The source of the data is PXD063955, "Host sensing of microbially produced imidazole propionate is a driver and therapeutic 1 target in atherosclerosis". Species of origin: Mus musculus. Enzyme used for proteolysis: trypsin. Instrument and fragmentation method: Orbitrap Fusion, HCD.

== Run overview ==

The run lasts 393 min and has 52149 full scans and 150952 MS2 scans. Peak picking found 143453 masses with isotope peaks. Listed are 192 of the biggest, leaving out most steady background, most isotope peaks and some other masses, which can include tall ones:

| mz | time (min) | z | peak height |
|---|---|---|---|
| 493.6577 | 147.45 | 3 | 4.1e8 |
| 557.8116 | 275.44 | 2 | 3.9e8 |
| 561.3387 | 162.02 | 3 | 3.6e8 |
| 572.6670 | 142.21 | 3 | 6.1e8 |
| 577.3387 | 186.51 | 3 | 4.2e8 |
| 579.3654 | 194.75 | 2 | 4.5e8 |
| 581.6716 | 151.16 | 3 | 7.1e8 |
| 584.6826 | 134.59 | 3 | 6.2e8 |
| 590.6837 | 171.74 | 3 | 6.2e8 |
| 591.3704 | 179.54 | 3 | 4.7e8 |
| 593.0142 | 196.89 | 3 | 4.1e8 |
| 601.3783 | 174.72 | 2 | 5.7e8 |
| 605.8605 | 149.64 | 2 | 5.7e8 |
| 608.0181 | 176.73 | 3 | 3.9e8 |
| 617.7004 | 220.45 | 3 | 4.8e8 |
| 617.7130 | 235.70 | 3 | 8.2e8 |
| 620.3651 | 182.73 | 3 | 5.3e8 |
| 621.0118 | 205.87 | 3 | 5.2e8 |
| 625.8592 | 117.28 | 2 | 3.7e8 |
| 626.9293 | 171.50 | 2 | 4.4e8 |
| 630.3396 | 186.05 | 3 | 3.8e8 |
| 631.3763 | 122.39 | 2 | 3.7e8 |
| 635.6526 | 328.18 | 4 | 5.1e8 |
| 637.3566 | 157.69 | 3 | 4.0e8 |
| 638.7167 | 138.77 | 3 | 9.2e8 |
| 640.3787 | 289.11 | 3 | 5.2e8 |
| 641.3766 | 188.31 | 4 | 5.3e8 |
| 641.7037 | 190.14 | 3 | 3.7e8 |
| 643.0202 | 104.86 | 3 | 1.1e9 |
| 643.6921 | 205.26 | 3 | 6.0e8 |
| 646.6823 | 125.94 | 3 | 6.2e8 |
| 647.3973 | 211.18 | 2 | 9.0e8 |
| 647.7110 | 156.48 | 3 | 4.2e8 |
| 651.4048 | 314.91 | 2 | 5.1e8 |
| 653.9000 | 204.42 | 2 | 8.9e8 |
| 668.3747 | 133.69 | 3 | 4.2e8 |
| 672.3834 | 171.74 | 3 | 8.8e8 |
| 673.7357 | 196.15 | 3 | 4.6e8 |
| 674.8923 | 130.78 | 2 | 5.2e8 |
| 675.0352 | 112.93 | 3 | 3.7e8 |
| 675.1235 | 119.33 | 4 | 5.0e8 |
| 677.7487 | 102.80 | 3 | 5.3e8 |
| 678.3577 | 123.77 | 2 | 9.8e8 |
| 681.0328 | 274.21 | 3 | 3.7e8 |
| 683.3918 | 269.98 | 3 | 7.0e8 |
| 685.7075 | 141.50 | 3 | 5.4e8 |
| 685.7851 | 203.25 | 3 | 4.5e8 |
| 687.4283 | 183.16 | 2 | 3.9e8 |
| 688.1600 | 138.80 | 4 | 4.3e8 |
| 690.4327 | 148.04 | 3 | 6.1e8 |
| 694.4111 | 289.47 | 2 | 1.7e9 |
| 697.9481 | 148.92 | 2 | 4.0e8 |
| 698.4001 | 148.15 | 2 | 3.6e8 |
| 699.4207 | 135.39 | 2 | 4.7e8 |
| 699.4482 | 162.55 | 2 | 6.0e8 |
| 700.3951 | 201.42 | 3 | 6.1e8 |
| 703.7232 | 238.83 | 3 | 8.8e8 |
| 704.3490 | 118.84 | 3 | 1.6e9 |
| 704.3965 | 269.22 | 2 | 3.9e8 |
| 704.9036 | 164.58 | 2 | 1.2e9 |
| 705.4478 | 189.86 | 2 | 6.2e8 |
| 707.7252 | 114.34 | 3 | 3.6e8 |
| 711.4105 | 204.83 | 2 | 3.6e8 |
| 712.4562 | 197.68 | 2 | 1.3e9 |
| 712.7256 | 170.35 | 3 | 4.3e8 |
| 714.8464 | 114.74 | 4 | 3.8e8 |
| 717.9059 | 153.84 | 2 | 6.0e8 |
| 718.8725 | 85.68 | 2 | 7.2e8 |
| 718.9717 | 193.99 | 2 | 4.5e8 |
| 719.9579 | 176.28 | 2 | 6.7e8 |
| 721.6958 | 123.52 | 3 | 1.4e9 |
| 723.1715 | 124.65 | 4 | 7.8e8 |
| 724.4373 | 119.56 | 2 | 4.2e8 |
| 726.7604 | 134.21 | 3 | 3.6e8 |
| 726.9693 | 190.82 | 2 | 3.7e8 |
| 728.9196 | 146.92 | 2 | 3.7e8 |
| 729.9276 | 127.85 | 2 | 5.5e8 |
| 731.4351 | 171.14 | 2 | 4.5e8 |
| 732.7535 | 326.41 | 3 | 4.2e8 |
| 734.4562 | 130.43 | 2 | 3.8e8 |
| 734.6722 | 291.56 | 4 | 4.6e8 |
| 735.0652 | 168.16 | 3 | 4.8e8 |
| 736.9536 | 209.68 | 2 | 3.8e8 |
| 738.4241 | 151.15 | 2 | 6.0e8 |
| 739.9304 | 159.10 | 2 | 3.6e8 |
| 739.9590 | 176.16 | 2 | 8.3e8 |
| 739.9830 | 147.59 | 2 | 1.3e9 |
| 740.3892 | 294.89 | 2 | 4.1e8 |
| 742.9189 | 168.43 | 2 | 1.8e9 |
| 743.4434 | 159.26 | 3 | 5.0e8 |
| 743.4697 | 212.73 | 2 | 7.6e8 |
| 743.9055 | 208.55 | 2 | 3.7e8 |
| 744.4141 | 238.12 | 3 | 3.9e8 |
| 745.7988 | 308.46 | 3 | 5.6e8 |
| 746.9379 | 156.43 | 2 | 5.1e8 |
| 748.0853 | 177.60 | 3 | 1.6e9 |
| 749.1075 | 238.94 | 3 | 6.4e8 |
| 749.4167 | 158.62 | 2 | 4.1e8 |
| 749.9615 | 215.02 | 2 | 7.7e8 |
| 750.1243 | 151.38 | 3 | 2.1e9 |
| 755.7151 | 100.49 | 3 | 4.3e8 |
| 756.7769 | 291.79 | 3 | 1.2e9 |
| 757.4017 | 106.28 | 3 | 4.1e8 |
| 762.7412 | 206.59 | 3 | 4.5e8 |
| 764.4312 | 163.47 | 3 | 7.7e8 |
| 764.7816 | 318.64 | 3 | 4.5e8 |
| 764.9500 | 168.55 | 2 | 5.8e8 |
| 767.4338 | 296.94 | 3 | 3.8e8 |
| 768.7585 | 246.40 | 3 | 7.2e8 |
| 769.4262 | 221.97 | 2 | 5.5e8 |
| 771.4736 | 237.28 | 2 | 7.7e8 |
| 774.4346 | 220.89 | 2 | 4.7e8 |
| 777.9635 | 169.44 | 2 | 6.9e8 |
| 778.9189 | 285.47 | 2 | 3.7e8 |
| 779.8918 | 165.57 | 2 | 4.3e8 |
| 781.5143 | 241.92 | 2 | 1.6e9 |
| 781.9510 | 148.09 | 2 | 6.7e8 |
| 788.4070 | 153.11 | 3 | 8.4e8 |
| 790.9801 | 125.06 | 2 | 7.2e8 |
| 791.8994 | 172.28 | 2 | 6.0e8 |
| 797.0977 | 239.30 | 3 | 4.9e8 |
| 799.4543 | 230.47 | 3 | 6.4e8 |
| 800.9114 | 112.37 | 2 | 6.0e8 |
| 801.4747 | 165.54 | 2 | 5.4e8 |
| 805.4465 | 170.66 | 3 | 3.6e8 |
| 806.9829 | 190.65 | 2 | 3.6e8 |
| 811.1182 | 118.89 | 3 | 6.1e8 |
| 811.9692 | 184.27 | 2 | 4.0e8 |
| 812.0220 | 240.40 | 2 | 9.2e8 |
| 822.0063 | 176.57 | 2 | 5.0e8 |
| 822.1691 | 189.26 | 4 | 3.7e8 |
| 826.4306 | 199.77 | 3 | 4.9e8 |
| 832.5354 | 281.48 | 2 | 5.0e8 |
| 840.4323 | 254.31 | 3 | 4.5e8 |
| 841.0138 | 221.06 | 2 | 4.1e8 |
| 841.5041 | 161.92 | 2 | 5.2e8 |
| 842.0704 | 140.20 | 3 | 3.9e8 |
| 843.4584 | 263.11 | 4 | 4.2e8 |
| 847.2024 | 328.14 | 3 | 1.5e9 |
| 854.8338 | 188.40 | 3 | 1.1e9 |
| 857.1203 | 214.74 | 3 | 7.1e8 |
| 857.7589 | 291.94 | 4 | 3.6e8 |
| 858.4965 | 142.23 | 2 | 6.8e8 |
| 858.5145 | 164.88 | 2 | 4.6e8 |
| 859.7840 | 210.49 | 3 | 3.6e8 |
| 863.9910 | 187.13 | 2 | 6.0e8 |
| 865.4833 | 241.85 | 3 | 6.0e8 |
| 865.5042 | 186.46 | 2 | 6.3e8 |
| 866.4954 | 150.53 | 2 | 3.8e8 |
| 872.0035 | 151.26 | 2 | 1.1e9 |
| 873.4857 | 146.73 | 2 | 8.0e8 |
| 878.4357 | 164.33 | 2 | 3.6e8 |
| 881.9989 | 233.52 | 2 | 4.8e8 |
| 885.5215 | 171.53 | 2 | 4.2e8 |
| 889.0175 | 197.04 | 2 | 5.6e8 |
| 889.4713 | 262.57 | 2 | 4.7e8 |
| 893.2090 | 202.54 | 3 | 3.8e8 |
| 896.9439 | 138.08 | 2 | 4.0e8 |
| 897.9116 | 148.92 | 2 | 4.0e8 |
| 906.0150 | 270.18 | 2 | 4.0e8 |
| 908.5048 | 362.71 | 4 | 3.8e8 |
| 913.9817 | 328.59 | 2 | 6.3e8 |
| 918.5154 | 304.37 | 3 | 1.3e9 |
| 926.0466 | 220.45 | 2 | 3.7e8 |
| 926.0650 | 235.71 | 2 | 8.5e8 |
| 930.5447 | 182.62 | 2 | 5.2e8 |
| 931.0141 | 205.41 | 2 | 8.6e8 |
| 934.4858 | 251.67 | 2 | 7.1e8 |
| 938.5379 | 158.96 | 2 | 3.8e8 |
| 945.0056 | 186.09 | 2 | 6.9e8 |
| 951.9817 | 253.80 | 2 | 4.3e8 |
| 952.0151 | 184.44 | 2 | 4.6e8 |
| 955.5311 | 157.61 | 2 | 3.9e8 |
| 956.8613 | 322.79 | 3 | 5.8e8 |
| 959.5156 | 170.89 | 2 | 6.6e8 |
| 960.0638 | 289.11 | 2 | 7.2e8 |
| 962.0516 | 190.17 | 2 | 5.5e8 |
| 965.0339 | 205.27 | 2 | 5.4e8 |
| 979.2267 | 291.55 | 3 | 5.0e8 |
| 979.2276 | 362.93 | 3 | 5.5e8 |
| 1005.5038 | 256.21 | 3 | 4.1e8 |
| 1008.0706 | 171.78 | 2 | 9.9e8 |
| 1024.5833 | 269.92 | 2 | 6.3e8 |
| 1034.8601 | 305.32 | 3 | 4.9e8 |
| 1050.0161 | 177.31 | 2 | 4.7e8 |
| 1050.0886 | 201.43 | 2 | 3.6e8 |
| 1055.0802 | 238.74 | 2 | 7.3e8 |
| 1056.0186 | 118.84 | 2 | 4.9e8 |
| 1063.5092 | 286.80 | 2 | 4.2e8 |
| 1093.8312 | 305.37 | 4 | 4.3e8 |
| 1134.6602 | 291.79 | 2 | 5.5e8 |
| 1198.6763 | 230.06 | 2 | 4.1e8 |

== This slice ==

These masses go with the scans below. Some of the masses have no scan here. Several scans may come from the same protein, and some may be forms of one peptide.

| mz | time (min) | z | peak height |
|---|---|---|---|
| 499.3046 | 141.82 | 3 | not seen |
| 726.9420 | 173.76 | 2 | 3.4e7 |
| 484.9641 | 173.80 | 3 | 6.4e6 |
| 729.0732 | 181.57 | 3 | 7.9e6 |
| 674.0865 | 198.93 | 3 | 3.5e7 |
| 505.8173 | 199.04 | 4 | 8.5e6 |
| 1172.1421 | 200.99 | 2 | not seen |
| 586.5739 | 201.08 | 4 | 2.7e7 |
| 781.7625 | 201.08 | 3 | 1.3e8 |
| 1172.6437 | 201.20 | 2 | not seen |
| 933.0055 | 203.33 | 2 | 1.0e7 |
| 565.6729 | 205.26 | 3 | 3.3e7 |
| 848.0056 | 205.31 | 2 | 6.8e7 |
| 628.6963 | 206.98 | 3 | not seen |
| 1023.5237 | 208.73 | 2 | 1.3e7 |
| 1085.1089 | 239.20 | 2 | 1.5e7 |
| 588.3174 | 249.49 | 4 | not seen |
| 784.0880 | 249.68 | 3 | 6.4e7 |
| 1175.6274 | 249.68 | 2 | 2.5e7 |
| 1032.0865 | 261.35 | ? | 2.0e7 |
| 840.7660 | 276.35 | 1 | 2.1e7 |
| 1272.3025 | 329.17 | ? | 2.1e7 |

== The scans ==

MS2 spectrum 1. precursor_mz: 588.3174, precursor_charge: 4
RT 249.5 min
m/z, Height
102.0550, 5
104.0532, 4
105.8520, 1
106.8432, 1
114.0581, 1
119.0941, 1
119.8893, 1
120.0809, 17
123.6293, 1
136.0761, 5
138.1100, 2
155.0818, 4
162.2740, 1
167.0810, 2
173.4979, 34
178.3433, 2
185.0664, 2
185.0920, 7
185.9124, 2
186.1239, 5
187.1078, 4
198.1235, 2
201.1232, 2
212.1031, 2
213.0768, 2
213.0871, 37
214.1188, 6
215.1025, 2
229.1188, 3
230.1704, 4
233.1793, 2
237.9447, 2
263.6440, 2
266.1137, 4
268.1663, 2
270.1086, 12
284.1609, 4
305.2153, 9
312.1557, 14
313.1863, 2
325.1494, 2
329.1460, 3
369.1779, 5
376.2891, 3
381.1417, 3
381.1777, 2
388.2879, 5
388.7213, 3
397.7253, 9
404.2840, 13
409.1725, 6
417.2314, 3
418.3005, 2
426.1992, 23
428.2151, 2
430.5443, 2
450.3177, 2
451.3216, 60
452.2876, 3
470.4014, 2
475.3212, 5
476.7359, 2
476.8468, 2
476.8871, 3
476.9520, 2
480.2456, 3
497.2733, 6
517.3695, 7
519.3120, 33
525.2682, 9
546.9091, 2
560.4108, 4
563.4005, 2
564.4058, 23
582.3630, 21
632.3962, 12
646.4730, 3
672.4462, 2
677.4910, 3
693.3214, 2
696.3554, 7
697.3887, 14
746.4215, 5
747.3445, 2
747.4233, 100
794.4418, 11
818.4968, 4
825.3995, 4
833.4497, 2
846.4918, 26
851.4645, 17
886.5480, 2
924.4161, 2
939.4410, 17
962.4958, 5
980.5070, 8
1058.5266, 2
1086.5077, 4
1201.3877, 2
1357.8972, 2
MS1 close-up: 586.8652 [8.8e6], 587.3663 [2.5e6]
Best hit: (tmtpro)-VDIDVPDVNVEGPDMK(tmtpro)
Confidence in the match: 99%
Other possibilities: none found
Fragment annotation:
451.3216: y_1
582.3630: y_2
697.3887: y_3
794.4418: y_4
397.7253: y_4++
851.4645: y_5
980.5070: y_6
404.2840: b_1
519.3120: b_2
632.3962: b_3
747.4233: b_4
846.4918: b_5
388.7213: y_4-H2O++
833.4497: y_5-H2O
417.2314: y_5-H2O++
962.4958: y_6-H2O
376.2891: a_1
818.4968: a_5
155.0818: internal-GP
185.0920: internal-PD-CO
186.1239: internal-VN-CO
187.1078: internal-DV-CO
201.1232: internal-DI-CO
213.0871: internal-PD
214.1188: internal-VN
215.1025: internal-DV
229.1188: internal-DI
270.1086: internal-GPD
312.1557: internal-DVP
313.1863: internal-VNV
329.1460: internal-DVN
426.1992: internal-PDVN
428.2151: internal-DVNV
525.2682: internal-PDVNV
102.0550: immonium E
104.0532: immonium M
305.2153: tag ion

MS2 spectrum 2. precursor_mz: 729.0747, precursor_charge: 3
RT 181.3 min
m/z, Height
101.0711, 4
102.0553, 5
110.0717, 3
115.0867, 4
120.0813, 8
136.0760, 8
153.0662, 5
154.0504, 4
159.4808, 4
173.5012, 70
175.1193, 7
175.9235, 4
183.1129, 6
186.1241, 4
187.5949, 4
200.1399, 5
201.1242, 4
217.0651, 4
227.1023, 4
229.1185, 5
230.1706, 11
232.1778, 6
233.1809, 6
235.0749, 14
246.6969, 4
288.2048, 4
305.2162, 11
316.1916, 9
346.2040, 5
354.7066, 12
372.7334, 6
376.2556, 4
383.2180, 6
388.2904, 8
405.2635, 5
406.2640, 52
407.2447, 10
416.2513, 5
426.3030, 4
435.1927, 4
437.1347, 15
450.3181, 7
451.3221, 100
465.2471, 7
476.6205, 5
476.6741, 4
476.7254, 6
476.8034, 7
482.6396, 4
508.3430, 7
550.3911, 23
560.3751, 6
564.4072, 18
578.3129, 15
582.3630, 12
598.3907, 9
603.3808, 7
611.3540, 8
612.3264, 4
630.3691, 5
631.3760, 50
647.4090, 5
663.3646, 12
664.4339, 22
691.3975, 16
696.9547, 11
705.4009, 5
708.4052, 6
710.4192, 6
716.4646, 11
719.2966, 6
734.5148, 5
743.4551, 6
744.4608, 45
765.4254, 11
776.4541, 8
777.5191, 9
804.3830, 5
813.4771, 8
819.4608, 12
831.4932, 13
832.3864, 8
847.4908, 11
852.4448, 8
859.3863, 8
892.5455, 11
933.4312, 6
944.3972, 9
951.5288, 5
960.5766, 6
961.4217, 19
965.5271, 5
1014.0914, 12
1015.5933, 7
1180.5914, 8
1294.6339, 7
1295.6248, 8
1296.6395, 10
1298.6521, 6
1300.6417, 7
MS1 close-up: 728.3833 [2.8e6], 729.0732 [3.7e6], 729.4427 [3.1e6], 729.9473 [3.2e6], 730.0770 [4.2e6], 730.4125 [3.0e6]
Best hit: (tmtpro)-TPQISM(ox)SDIDLNVK(tmtpro)
Confidence in the match: 99%
Other possibilities: none found
Fragment annotation:
451.3221: y_1
550.3911: y_2
664.4339: y_3
777.5191: y_4
892.5455: y_5
406.2640: b_1
631.3760: b_3
744.4608: b_4
831.4932: b_5
1180.5914: b_8
647.4090: y_3-NH3
813.4771: b_5-H2O
603.3808: a_3
716.4646: a_4
435.1927: internal-ISM(ox)S
437.1347: internal-SM(ox)SD
101.0711: immonium Q
305.2162: tag ion

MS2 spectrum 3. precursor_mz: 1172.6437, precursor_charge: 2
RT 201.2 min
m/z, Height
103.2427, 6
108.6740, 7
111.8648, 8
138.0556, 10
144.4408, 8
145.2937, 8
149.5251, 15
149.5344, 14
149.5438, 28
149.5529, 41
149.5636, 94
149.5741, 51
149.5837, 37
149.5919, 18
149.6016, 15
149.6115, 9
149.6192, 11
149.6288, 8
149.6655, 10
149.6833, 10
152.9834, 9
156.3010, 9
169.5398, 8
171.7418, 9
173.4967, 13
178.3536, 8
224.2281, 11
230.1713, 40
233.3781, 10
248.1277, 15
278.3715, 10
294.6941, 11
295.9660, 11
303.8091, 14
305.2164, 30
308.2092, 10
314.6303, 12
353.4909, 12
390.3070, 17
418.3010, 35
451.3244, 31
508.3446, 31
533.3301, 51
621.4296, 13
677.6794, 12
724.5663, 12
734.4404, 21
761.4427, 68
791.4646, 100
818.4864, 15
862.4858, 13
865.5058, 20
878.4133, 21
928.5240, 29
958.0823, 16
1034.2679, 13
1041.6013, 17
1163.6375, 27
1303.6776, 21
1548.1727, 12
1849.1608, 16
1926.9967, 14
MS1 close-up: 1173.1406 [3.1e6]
Best hit: (tmtpro)-LDIDTPDIDIHGPEGK(tmtpro) via the M+1 peak
Confidence in the match: 99%
Other possibilities: none found
Fragment annotation:
451.3244: y_1
508.3446: y_2
734.4404: y_4
791.4646: y_5
928.5240: y_6
1041.6013: y_7
418.3010: b_1
533.3301: b_2
761.4427: b_4
862.4858: b_5
390.3070: a_1
1163.6375: parent-NH3++
305.2164: tag ion

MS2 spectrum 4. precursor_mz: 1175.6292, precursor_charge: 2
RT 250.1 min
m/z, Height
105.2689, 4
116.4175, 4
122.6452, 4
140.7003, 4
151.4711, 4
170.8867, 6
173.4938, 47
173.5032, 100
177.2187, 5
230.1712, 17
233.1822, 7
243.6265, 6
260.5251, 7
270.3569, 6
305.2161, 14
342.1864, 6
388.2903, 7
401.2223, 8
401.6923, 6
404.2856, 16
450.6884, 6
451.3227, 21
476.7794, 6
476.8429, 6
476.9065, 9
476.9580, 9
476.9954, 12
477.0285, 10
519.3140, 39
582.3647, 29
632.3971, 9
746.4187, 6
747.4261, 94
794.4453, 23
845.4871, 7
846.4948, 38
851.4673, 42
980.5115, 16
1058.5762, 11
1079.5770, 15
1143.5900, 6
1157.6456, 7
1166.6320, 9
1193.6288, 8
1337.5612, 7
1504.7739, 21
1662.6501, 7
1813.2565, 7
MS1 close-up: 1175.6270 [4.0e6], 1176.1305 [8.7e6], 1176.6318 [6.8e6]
The same neutral mass as scan 1, at another charge. The peaks in common include that scan's b_3, b_4, b_5, y_1, y_2, y_4, y_5 and y_6.
Best hit: (tmtpro)-VDIDVPDVNVEGPDMK(tmtpro)
Confidence in the match: 99%
Other possibilities: none found
Fragment annotation:
451.3227: y_1
582.3647: y_2
794.4453: y_4
851.4673: y_5
980.5115: y_6
1079.5770: y_7
1193.6288: y_8
1504.7739: y_11
404.2856: b_1
519.3140: b_2
632.3971: b_3
747.4261: b_4
846.4948: b_5
1058.5762: b_7
1157.6456: b_8
1166.6320: parent-H2O++
305.2161: tag ion

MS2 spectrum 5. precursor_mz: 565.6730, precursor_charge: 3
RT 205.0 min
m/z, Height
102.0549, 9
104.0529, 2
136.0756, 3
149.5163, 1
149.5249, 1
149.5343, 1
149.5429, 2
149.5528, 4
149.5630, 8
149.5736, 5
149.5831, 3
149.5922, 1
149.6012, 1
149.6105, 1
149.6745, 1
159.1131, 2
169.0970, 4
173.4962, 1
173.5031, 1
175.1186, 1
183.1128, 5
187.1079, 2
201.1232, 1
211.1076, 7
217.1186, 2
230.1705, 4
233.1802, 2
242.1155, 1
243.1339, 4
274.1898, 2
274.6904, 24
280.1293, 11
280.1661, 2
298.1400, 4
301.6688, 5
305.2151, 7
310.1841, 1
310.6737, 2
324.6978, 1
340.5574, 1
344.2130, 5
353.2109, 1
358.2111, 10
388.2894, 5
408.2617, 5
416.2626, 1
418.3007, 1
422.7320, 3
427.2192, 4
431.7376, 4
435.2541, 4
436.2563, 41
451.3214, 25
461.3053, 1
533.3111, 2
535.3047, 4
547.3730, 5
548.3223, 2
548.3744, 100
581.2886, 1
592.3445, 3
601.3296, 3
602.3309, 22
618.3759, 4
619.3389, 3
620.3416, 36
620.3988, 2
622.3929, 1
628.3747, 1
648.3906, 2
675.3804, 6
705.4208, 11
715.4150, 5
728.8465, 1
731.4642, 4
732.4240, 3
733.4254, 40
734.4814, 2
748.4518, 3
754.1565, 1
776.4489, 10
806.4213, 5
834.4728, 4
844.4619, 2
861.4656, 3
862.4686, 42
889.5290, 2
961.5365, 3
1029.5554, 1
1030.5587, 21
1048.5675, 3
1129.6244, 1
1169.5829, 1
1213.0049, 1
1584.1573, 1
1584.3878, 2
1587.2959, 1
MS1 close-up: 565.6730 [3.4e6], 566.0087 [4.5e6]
Best hit: (tmtpro)-MPSLEVSVPK(tmtpro)
Confidence in the match: 99%
Other possibilities: none found
Fragment annotation:
451.3214: y_1
548.3744: y_2
274.6904: y_2++
734.4814: y_4
436.2563: b_1
533.3111: b_2
620.3416: b_3
733.4254: b_4
862.4686: b_5
961.5365: b_6
1048.5675: b_7
602.3309: b_3-H2O
715.4150: b_4-H2O
844.4619: b_5-H2O
1030.5587: b_7-H2O
1129.6244: b_8-H2O
408.2617: a_1
592.3445: a_3
834.4728: a_5
159.1131: internal-VS-CO
169.0970: internal-VS-H2O
183.1128: internal-SL-H2O
187.1079: internal-VS
201.1232: internal-SL
243.1339: internal-LE
427.2192: internal-PSLE
102.0549: immonium E
104.0529: immonium M
305.2151: tag ion

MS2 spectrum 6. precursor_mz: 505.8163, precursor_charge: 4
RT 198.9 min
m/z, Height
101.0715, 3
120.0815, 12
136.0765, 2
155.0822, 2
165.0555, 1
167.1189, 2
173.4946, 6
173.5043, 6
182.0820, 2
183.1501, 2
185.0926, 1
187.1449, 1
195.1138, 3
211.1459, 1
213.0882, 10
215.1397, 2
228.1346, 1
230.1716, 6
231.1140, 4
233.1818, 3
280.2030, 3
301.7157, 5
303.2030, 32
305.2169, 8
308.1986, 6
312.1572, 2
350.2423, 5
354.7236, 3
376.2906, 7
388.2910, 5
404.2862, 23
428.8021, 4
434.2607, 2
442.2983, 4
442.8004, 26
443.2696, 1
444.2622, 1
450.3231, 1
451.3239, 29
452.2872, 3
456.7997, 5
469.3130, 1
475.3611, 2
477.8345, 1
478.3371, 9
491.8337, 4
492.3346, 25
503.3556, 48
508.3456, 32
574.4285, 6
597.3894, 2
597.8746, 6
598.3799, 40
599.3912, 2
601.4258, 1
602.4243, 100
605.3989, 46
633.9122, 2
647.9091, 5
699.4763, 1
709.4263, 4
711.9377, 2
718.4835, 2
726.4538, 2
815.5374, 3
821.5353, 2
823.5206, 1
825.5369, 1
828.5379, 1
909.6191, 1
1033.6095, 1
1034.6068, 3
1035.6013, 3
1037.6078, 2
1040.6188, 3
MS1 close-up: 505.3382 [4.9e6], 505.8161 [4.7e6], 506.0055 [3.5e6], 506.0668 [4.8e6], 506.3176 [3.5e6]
Best hit: (tmtpro)-FK(tmtpro)VPDVQFK(tmtpro)
Confidence in the match: 99%
Other possibilities: none found
Fragment annotation:
451.3239: y_1
726.4538: y_3
1037.6078: y_6
452.2872: b_1
442.8004: b_2++
492.3346: b_3++
598.3799: b_5++
647.9091: b_6++
711.9377: b_7++
709.4263: y_3-NH3
312.1572: internal-VPD
101.0715: immonium Q
120.0815: immonium F
305.2169: tag ion
Another precursor seems to contribute: (tmtpro)-VVVPPLPGK(tmtpro), 3+, precursor 505.34. Ions: b_2 503.3556, y_2 508.3456, b_3 602.4243, y_3 605.3989, b_4 699.4763, y_4 718.4835, y_5 815.5374, b_6 909.6191

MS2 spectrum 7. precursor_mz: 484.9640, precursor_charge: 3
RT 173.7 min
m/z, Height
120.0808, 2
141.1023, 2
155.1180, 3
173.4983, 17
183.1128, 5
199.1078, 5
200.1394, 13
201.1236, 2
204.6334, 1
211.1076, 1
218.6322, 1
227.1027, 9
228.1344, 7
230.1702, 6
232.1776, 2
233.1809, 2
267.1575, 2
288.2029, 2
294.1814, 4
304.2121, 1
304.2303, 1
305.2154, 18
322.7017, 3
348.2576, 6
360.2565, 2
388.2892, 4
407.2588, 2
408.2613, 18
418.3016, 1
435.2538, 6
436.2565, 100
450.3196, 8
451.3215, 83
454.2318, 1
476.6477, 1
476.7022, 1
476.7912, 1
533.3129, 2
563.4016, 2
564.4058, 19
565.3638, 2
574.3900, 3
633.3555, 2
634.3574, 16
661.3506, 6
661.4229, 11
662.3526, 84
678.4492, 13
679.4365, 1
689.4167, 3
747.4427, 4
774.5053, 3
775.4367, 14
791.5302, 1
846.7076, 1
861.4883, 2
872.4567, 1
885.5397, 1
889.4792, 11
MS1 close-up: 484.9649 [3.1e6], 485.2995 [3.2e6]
Best hit: (tmtpro)-MPEINIK(tmtpro)
Confidence in the match: 98%
Other possibilities: none found
Fragment annotation:
451.3215: y_1
564.4058: y_2
678.4492: y_3
791.5302: y_4
436.2565: b_1
533.3129: b_2
662.3526: b_3
775.4367: b_4
889.4792: b_5
661.4229: y_3-NH3
774.5053: y_4-NH3
872.4567: b_5-NH3
408.2613: a_1
634.3574: a_3
747.4427: a_4
861.4883: a_5
199.1078: internal-PE-CO
200.1394: internal-IN-CO
227.1027: internal-PE
228.1344: internal-IN
454.2318: internal-PEIN
305.2154: tag ion

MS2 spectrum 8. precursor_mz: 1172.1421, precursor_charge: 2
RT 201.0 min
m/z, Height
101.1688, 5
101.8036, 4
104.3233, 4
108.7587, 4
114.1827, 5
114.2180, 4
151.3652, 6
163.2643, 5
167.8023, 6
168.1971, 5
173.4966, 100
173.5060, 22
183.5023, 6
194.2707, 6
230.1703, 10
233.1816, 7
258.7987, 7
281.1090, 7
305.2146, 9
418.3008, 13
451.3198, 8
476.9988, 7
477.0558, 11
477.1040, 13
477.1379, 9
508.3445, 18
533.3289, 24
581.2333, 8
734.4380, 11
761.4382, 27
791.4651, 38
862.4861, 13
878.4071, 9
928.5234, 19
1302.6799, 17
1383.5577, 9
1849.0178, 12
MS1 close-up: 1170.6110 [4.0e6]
Best hit: (tmtpro)-LDIDTPDIDIHGPEGK(tmtpro)
Confidence in the match: 99%
Other possibilities: none found
Fragment annotation:
451.3198: y_1
508.3445: y_2
734.4380: y_4
791.4651: y_5
928.5234: y_6
418.3008: b_1
533.3289: b_2
761.4382: b_4
862.4861: b_5
1302.6799: b_9
305.2146: tag ion

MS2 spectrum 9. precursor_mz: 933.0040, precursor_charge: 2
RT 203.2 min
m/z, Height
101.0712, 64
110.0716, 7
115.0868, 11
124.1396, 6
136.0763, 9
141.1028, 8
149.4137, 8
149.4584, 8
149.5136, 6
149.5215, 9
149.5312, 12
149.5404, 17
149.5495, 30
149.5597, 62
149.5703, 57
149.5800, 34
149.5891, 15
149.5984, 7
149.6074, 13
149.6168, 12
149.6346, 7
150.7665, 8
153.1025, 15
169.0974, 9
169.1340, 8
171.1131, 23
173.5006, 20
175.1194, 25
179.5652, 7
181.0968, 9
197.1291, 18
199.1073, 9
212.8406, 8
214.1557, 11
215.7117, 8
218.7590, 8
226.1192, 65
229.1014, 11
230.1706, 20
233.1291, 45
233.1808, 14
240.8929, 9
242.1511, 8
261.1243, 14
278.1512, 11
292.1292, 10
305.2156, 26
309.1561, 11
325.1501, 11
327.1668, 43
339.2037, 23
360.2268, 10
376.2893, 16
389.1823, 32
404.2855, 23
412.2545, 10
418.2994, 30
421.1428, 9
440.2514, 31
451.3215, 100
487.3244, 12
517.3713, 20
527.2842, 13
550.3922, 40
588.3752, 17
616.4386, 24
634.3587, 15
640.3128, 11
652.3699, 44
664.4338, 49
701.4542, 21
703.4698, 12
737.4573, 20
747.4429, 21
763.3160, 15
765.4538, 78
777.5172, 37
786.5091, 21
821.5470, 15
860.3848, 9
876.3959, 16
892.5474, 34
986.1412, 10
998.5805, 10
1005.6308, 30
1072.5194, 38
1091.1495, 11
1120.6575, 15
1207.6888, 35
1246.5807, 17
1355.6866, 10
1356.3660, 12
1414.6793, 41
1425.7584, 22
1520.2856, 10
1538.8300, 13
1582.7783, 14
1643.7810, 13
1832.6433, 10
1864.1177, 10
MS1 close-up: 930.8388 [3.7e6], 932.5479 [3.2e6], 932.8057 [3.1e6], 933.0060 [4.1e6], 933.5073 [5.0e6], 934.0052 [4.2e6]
Against scan 2, the neutral mass is about 320.21 Da lighter. Shared peaks include that scan's y_1, y_2, y_3, y_4 and y_5. Moved by the same mass: that scan's b_8 to 860.3848.
Best hit: TPQISMSDIDLNVK(tmtpro)
Confidence in the match: 99%
Other possibilities: none found
Fragment annotation:
451.3215: y_1
550.3922: y_2
664.4338: y_3
777.5172: y_4
892.5474: y_5
1005.6308: y_6
1120.6575: y_7
1207.6888: y_8
1425.7584: y_10
199.1073: b_2
327.1668: b_3
440.2514: b_4
527.2842: b_5
860.3848: b_8
181.0968: b_2-H2O
309.1561: b_3-H2O
640.3128: b_6-H2O
171.1131: a_2
412.2545: a_4
339.2037: internal-PQI
421.1428: internal-SMSD
101.0712: immonium Q
305.2156: tag ion

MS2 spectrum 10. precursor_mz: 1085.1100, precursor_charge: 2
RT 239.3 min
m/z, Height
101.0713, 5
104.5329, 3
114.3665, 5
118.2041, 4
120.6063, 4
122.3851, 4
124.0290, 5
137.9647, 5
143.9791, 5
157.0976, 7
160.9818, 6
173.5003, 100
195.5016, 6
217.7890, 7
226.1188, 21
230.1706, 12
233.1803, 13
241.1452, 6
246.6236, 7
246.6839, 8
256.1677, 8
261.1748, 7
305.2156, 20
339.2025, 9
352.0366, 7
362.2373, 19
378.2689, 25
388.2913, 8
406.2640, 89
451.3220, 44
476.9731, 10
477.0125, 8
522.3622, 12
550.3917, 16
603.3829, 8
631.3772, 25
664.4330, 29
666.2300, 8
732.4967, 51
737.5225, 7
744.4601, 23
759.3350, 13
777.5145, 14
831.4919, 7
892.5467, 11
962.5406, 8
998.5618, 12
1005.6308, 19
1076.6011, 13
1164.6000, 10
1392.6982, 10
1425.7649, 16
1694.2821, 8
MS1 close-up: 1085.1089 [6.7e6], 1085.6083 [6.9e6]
Relative to scan 9, this peptide measures about 304.21 Da heavier. The peaks in common include scan 9's y_1, y_2, y_3, y_4, y_5, y_6 and y_10. Moved by the same mass: scan 9's b_3 to 631.3772, b_4 to 744.4601, b_5 to 831.4919, b_8 to 1164.6000.
Best hit: (tmtpro)-TPQISMSDIDLNVK(tmtpro)
Confidence in the match: 99%
Other possibilities: none found
Fragment annotation:
451.3220: y_1
550.3917: y_2
664.4330: y_3
777.5145: y_4
892.5467: y_5
1005.6308: y_6
1425.7649: y_10
406.2640: b_1
631.3772: b_3
744.4601: b_4
831.4919: b_5
962.5406: b_6
1164.6000: b_8
1392.6982: b_10
378.2689: a_1
603.3829: a_3
1076.6011: parent-NH3++
226.1188: internal-PQ
339.2025: internal-PQI
101.0713: immonium Q
305.2156: tag ion

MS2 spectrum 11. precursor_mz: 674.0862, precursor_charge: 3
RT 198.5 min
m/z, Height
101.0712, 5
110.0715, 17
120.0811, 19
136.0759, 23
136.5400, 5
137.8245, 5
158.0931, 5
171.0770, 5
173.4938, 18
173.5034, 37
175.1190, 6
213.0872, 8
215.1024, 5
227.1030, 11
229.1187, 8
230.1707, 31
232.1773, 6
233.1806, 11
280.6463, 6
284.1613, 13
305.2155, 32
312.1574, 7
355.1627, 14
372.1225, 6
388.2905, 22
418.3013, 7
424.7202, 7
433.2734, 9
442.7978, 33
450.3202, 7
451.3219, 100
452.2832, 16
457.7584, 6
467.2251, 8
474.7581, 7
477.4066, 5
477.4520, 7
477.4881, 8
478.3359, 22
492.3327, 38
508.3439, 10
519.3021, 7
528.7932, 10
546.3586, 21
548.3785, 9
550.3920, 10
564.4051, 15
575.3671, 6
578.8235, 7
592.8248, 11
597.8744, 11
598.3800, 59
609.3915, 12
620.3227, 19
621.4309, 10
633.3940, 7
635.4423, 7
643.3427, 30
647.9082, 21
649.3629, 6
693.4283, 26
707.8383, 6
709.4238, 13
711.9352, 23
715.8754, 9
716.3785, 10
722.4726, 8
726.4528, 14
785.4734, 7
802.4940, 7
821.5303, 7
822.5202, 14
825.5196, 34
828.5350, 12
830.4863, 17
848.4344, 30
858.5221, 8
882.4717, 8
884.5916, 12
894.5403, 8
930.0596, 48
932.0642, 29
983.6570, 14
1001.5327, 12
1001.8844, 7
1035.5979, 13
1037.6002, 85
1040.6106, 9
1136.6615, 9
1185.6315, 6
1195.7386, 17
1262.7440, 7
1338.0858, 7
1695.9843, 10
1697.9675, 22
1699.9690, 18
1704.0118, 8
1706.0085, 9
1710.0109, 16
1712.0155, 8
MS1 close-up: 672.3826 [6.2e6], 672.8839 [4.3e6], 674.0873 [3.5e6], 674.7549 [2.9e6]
Same neutral mass as scan 6, in a different charge state and at about the same time. The peaks in common include scan 6's b_1, b_2++, b_3++, b_6++, b_7++, y_1, y_3 and y_6.
Best hit: (tmtpro)-FK(tmtpro)VPDVQFK(tmtpro)
Confidence in the match: 99%
Other possibilities: none found
Fragment annotation:
451.3219: y_1
726.4528: y_3
825.5196: y_4
1037.6002: y_6
519.3021: y_6++
1136.6615: y_7
452.2832: b_1
884.5916: b_2
442.7978: b_2++
983.6570: b_3
492.3327: b_3++
1195.7386: b_5
647.9082: b_6++
711.9352: b_7++
785.4734: b_8++
709.4238: y_3-NH3
312.1574: internal-VPD
101.0712: immonium Q
120.0811: immonium F
305.2155: tag ion

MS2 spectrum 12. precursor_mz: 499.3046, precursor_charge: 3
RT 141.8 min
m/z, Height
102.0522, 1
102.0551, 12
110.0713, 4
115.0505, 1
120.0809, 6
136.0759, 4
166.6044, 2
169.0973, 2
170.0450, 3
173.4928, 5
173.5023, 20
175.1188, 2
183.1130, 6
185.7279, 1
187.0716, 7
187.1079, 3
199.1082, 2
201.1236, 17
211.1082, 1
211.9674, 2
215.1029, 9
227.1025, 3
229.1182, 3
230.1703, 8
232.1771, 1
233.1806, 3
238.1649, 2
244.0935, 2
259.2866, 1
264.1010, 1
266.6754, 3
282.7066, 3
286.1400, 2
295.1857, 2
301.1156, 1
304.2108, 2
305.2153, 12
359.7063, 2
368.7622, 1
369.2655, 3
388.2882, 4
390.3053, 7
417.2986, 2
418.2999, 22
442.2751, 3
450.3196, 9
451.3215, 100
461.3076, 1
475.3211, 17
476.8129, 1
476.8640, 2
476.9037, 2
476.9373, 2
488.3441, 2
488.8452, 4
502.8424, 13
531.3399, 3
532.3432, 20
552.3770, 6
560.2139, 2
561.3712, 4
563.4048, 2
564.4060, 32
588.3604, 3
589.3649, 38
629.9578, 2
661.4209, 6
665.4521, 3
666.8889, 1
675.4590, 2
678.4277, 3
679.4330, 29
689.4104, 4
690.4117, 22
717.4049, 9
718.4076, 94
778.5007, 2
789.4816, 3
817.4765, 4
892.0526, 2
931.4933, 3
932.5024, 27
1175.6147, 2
Best hit: (tmtpro)-LGGGEVDLK(tmtpro)
Confidence in the match: 99%
Other possibilities: none found
Fragment annotation:
451.3215: y_1
564.4060: y_2
282.7066: y_2++
679.4330: y_3
778.5007: y_4
418.2999: b_1
475.3211: b_2
532.3432: b_3
589.3649: b_4
718.4076: b_5
817.4765: b_6
932.5024: b_7
661.4209: y_3-H2O
390.3053: a_1
561.3712: a_4
690.4117: a_5
789.4816: a_6
115.0505: internal-GG
187.0716: internal-GE
187.1079: internal-VD-CO
201.1236: internal-EV-CO
211.1082: internal-EV-H2O
215.1029: internal-VD
229.1182: internal-EV
244.0935: internal-GGE
286.1400: internal-GEV
301.1156: internal-GGGE
102.0551: immonium E
305.2153: tag ion

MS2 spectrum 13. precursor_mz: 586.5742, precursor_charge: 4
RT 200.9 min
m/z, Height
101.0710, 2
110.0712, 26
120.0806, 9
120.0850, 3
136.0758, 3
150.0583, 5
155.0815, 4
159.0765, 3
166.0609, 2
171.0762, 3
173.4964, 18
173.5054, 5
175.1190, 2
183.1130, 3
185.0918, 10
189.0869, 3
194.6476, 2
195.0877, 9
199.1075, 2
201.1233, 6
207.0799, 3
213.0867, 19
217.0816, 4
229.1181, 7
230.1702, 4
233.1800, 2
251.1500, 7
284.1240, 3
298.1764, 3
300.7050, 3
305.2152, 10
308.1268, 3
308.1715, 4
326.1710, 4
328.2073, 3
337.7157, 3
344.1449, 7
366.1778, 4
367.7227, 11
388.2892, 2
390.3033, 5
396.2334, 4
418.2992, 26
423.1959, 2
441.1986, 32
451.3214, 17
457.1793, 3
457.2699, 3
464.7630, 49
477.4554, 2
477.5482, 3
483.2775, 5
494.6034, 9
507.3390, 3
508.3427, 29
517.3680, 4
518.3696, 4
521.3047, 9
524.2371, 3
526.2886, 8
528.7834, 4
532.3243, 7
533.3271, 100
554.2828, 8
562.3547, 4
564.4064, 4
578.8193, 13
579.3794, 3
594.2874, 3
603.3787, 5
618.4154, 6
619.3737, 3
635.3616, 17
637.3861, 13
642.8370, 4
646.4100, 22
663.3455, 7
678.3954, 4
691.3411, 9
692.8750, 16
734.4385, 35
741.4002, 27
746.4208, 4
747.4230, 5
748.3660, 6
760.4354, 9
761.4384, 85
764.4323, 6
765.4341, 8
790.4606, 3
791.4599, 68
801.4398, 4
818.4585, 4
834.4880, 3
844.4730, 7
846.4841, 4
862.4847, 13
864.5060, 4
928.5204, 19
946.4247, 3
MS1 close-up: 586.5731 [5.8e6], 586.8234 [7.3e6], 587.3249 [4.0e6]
The same neutral mass as scan 8, in a different charge state and at about the same time. The peaks in common include scan 8's b_2, b_4, b_5, y_1, y_2, y_4, y_5 and y_6.
Best hit: (tmtpro)-LDIDTPDIDIHGPEGK(tmtpro)
Confidence in the match: 99%
Other possibilities: none found
Fragment annotation:
451.3214: y_1
508.3427: y_2
637.3861: y_3
734.4385: y_4
367.7227: y_4++
791.4599: y_5
396.2334: y_5++
928.5204: y_6
464.7630: y_6++
521.3047: y_7++
578.8193: y_8++
635.3616: y_9++
692.8750: y_10++
741.4002: y_11++
494.6034: y_11+++
418.2992: b_1
533.3271: b_2
646.4100: b_3
761.4384: b_4
862.4847: b_5
619.3737: y_3-H2O
844.4730: b_5-H2O
390.3033: a_1
618.4154: a_3
834.4880: a_5
155.0815: internal-GP
185.0918: internal-PD-CO
189.0869: internal-DT-CO
195.0877: internal-HG
199.1075: internal-TP
201.1233: internal-DI-CO
213.0867: internal-PD
217.0816: internal-DT
229.1181: internal-DI
251.1500: internal-IH
284.1240: internal-GPE
308.1715: internal-IHG
326.1710: internal-PDI
344.1449: internal-DID
366.1778: internal-DIH
441.1986: internal-PDID
554.2828: internal-PDIDI
691.3411: internal-PDIDIH
110.0712: immonium H
305.2152: tag ion

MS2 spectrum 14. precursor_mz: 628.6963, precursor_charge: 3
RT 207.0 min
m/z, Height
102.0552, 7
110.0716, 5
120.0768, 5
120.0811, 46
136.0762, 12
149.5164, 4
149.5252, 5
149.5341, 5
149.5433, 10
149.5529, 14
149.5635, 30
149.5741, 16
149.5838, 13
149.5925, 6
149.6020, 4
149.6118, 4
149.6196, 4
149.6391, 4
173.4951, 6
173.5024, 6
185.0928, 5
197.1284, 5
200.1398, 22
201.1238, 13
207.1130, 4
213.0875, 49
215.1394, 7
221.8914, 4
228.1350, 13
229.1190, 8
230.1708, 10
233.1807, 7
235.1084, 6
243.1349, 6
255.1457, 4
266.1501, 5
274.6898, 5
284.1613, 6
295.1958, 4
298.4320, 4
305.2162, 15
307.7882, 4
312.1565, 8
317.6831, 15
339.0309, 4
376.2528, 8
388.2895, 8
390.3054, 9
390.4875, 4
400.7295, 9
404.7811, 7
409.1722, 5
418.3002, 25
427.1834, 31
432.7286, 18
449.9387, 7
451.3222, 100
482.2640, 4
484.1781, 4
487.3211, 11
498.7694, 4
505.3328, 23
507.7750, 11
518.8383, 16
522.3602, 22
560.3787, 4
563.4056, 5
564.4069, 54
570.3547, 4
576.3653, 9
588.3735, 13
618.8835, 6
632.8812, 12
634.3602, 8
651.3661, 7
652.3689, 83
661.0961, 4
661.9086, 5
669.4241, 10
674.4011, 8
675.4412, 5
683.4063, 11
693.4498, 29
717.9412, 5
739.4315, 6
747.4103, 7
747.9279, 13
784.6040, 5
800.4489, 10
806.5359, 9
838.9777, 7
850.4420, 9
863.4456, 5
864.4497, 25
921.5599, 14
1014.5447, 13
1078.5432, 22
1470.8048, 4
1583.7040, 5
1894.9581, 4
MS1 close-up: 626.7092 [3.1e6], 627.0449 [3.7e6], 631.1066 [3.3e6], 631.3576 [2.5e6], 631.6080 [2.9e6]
Best hit: (tmtpro)-ISM(ox)PDVDLELK(tmtpro)
Confidence in the match: 99%
Other possibilities: none found
Fragment annotation:
451.3222: y_1
564.4069: y_2
693.4498: y_3
806.5359: y_4
921.5599: y_5
418.3002: b_1
505.3328: b_2
652.3689: b_3
864.4497: b_5
1078.5432: b_7
675.4412: y_3-H2O
487.3211: b_2-H2O
588.3735: b_3-CH4SO
634.3602: b_3-H2O
800.4489: b_5-CH4SO
1014.5447: b_7-CH4SO
390.3054: a_1
312.1565: internal-PDV
427.1834: internal-PDVD
102.0552: immonium E
305.2162: tag ion

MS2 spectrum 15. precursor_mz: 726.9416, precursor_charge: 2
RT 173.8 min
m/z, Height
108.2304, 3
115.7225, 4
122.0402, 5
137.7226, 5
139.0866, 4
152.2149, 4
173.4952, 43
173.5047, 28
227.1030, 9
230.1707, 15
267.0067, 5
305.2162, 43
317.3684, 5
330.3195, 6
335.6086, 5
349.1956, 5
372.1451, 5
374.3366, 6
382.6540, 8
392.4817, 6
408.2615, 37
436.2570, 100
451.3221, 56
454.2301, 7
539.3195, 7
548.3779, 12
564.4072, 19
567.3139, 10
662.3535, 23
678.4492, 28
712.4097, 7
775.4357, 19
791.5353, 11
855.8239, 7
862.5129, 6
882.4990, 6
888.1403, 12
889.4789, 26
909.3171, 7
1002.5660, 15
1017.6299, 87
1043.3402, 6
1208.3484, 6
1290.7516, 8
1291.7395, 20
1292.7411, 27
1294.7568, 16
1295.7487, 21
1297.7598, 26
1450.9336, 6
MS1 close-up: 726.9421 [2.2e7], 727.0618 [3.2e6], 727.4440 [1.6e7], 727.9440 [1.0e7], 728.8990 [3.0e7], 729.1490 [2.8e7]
Same neutral mass as scan 7, at another charge and at about the same time. Recurring here: that scan's b_1, b_3, b_4, b_5, y_1, y_2, y_3 and y_4.
Best hit: (tmtpro)-MPEINIK(tmtpro)
Confidence in the match: 98%
Other possibilities: none found
Fragment annotation:
451.3221: y_1
564.4072: y_2
678.4492: y_3
791.5353: y_4
1017.6299: y_6
436.2570: b_1
662.3535: b_3
775.4357: b_4
889.4789: b_5
1002.5660: b_6
408.2615: a_1
227.1030: internal-PE
454.2301: internal-PEIN
567.3139: internal-PEINI
305.2162: tag ion

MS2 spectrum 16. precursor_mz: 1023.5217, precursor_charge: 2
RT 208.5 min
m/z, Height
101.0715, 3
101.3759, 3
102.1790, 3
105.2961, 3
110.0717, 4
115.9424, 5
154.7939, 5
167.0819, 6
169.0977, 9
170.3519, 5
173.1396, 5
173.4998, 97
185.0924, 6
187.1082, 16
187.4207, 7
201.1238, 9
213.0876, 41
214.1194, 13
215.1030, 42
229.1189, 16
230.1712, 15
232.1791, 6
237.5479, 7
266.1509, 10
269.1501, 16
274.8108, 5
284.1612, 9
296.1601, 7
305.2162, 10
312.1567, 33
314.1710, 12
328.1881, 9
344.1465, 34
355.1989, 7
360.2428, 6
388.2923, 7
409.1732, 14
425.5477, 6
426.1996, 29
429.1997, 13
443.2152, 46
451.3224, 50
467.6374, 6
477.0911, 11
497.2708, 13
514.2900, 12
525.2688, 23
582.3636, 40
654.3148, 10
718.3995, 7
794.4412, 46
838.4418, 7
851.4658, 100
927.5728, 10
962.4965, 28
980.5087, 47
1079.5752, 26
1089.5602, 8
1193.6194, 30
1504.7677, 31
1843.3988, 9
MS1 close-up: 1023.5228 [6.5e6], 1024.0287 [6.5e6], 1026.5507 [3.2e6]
Compared with scan 1, this peptide measures about 304.21 Da lighter. Shared peaks include scan 1's y_1, y_2, y_4, y_5 and y_6. Moved by the same mass: scan 1's b_2 to 215.1030, b_3 to 328.1881, b_4 to 443.2152.
Best hit: VDIDVPDVNVEGPDMK(tmtpro)
Confidence in the match: 99%
Other possibilities: none found
Fragment annotation:
451.3224: y_1
582.3636: y_2
794.4412: y_4
851.4658: y_5
980.5087: y_6
1079.5752: y_7
1193.6194: y_8
1504.7677: y_11
215.1030: b_2
328.1881: b_3
443.2152: b_4
962.4965: y_6-H2O
187.1082: a_2
185.0924: internal-PD-CO
201.1238: internal-DI-CO
213.0876: internal-PD
214.1194: internal-VN
229.1189: internal-DI
312.1567: internal-DVP
344.1465: internal-DID
426.1996: internal-PDVN
525.2688: internal-PDVNV
654.3148: internal-PDVNVE
305.2162: tag ion

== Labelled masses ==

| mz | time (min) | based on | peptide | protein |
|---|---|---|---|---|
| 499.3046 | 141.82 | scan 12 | (tmtpro)-LGGGEVDLK(tmtpro) | Ahnak |
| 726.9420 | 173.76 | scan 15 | (tmtpro)-MPEINIK(tmtpro) | Ahnak |
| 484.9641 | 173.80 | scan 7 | (tmtpro)-MPEINIK(tmtpro) | Ahnak |
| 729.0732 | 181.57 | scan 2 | (tmtpro)-TPQISM(ox)SDIDLNVK(tmtpro) | Ahnak |
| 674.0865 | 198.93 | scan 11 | (tmtpro)-FK(tmtpro)VPDVQFK(tmtpro) | Ahnak |
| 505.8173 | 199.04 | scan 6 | (tmtpro)-FK(tmtpro)VPDVQFK(tmtpro) | Ahnak |
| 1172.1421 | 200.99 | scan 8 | (tmtpro)-LDIDTPDIDIHGPEGK(tmtpro) | Ahnak |
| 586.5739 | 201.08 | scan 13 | (tmtpro)-LDIDTPDIDIHGPEGK(tmtpro) | Ahnak |
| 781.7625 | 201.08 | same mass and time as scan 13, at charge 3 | (tmtpro)-LDIDTPDIDIHGPEGK(tmtpro) | Ahnak |
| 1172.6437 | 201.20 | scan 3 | (tmtpro)-LDIDTPDIDIHGPEGK(tmtpro) via the M+1 peak | Ahnak |
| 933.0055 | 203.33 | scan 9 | TPQISMSDIDLNVK(tmtpro) | Ahnak |
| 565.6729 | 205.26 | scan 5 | (tmtpro)-MPSLEVSVPK(tmtpro) | Ahnak |
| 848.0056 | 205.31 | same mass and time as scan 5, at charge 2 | (tmtpro)-MPSLEVSVPK(tmtpro) | Ahnak |
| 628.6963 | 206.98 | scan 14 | (tmtpro)-ISM(ox)PDVDLELK(tmtpro) | Ahnak |
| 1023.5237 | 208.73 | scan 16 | VDIDVPDVNVEGPDMK(tmtpro) | Ahnak |
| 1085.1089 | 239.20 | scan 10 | (tmtpro)-TPQISMSDIDLNVK(tmtpro) | Ahnak |
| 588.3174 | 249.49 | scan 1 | (tmtpro)-VDIDVPDVNVEGPDMK(tmtpro) | Ahnak |
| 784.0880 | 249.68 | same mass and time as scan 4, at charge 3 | (tmtpro)-VDIDVPDVNVEGPDMK(tmtpro) | Ahnak |
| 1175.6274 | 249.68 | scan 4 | (tmtpro)-VDIDVPDVNVEGPDMK(tmtpro) | Ahnak |
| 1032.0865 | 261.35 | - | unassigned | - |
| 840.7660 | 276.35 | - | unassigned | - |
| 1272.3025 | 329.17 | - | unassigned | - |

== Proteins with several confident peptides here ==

- Scans 1, 2, 3, 4, 5, 6, 7, 8, 9, 10, 11, 12, 13, 14, 15 and 16: 8 peptides of AHNAK nucleoprotein (Ahnak, E9Q616). These scans cover residues 4285-4307, 4338-4353, 4594-4609, 4617-4623, 4627-4637, 4684-4693 and 4715-4723 of its 5656 residues.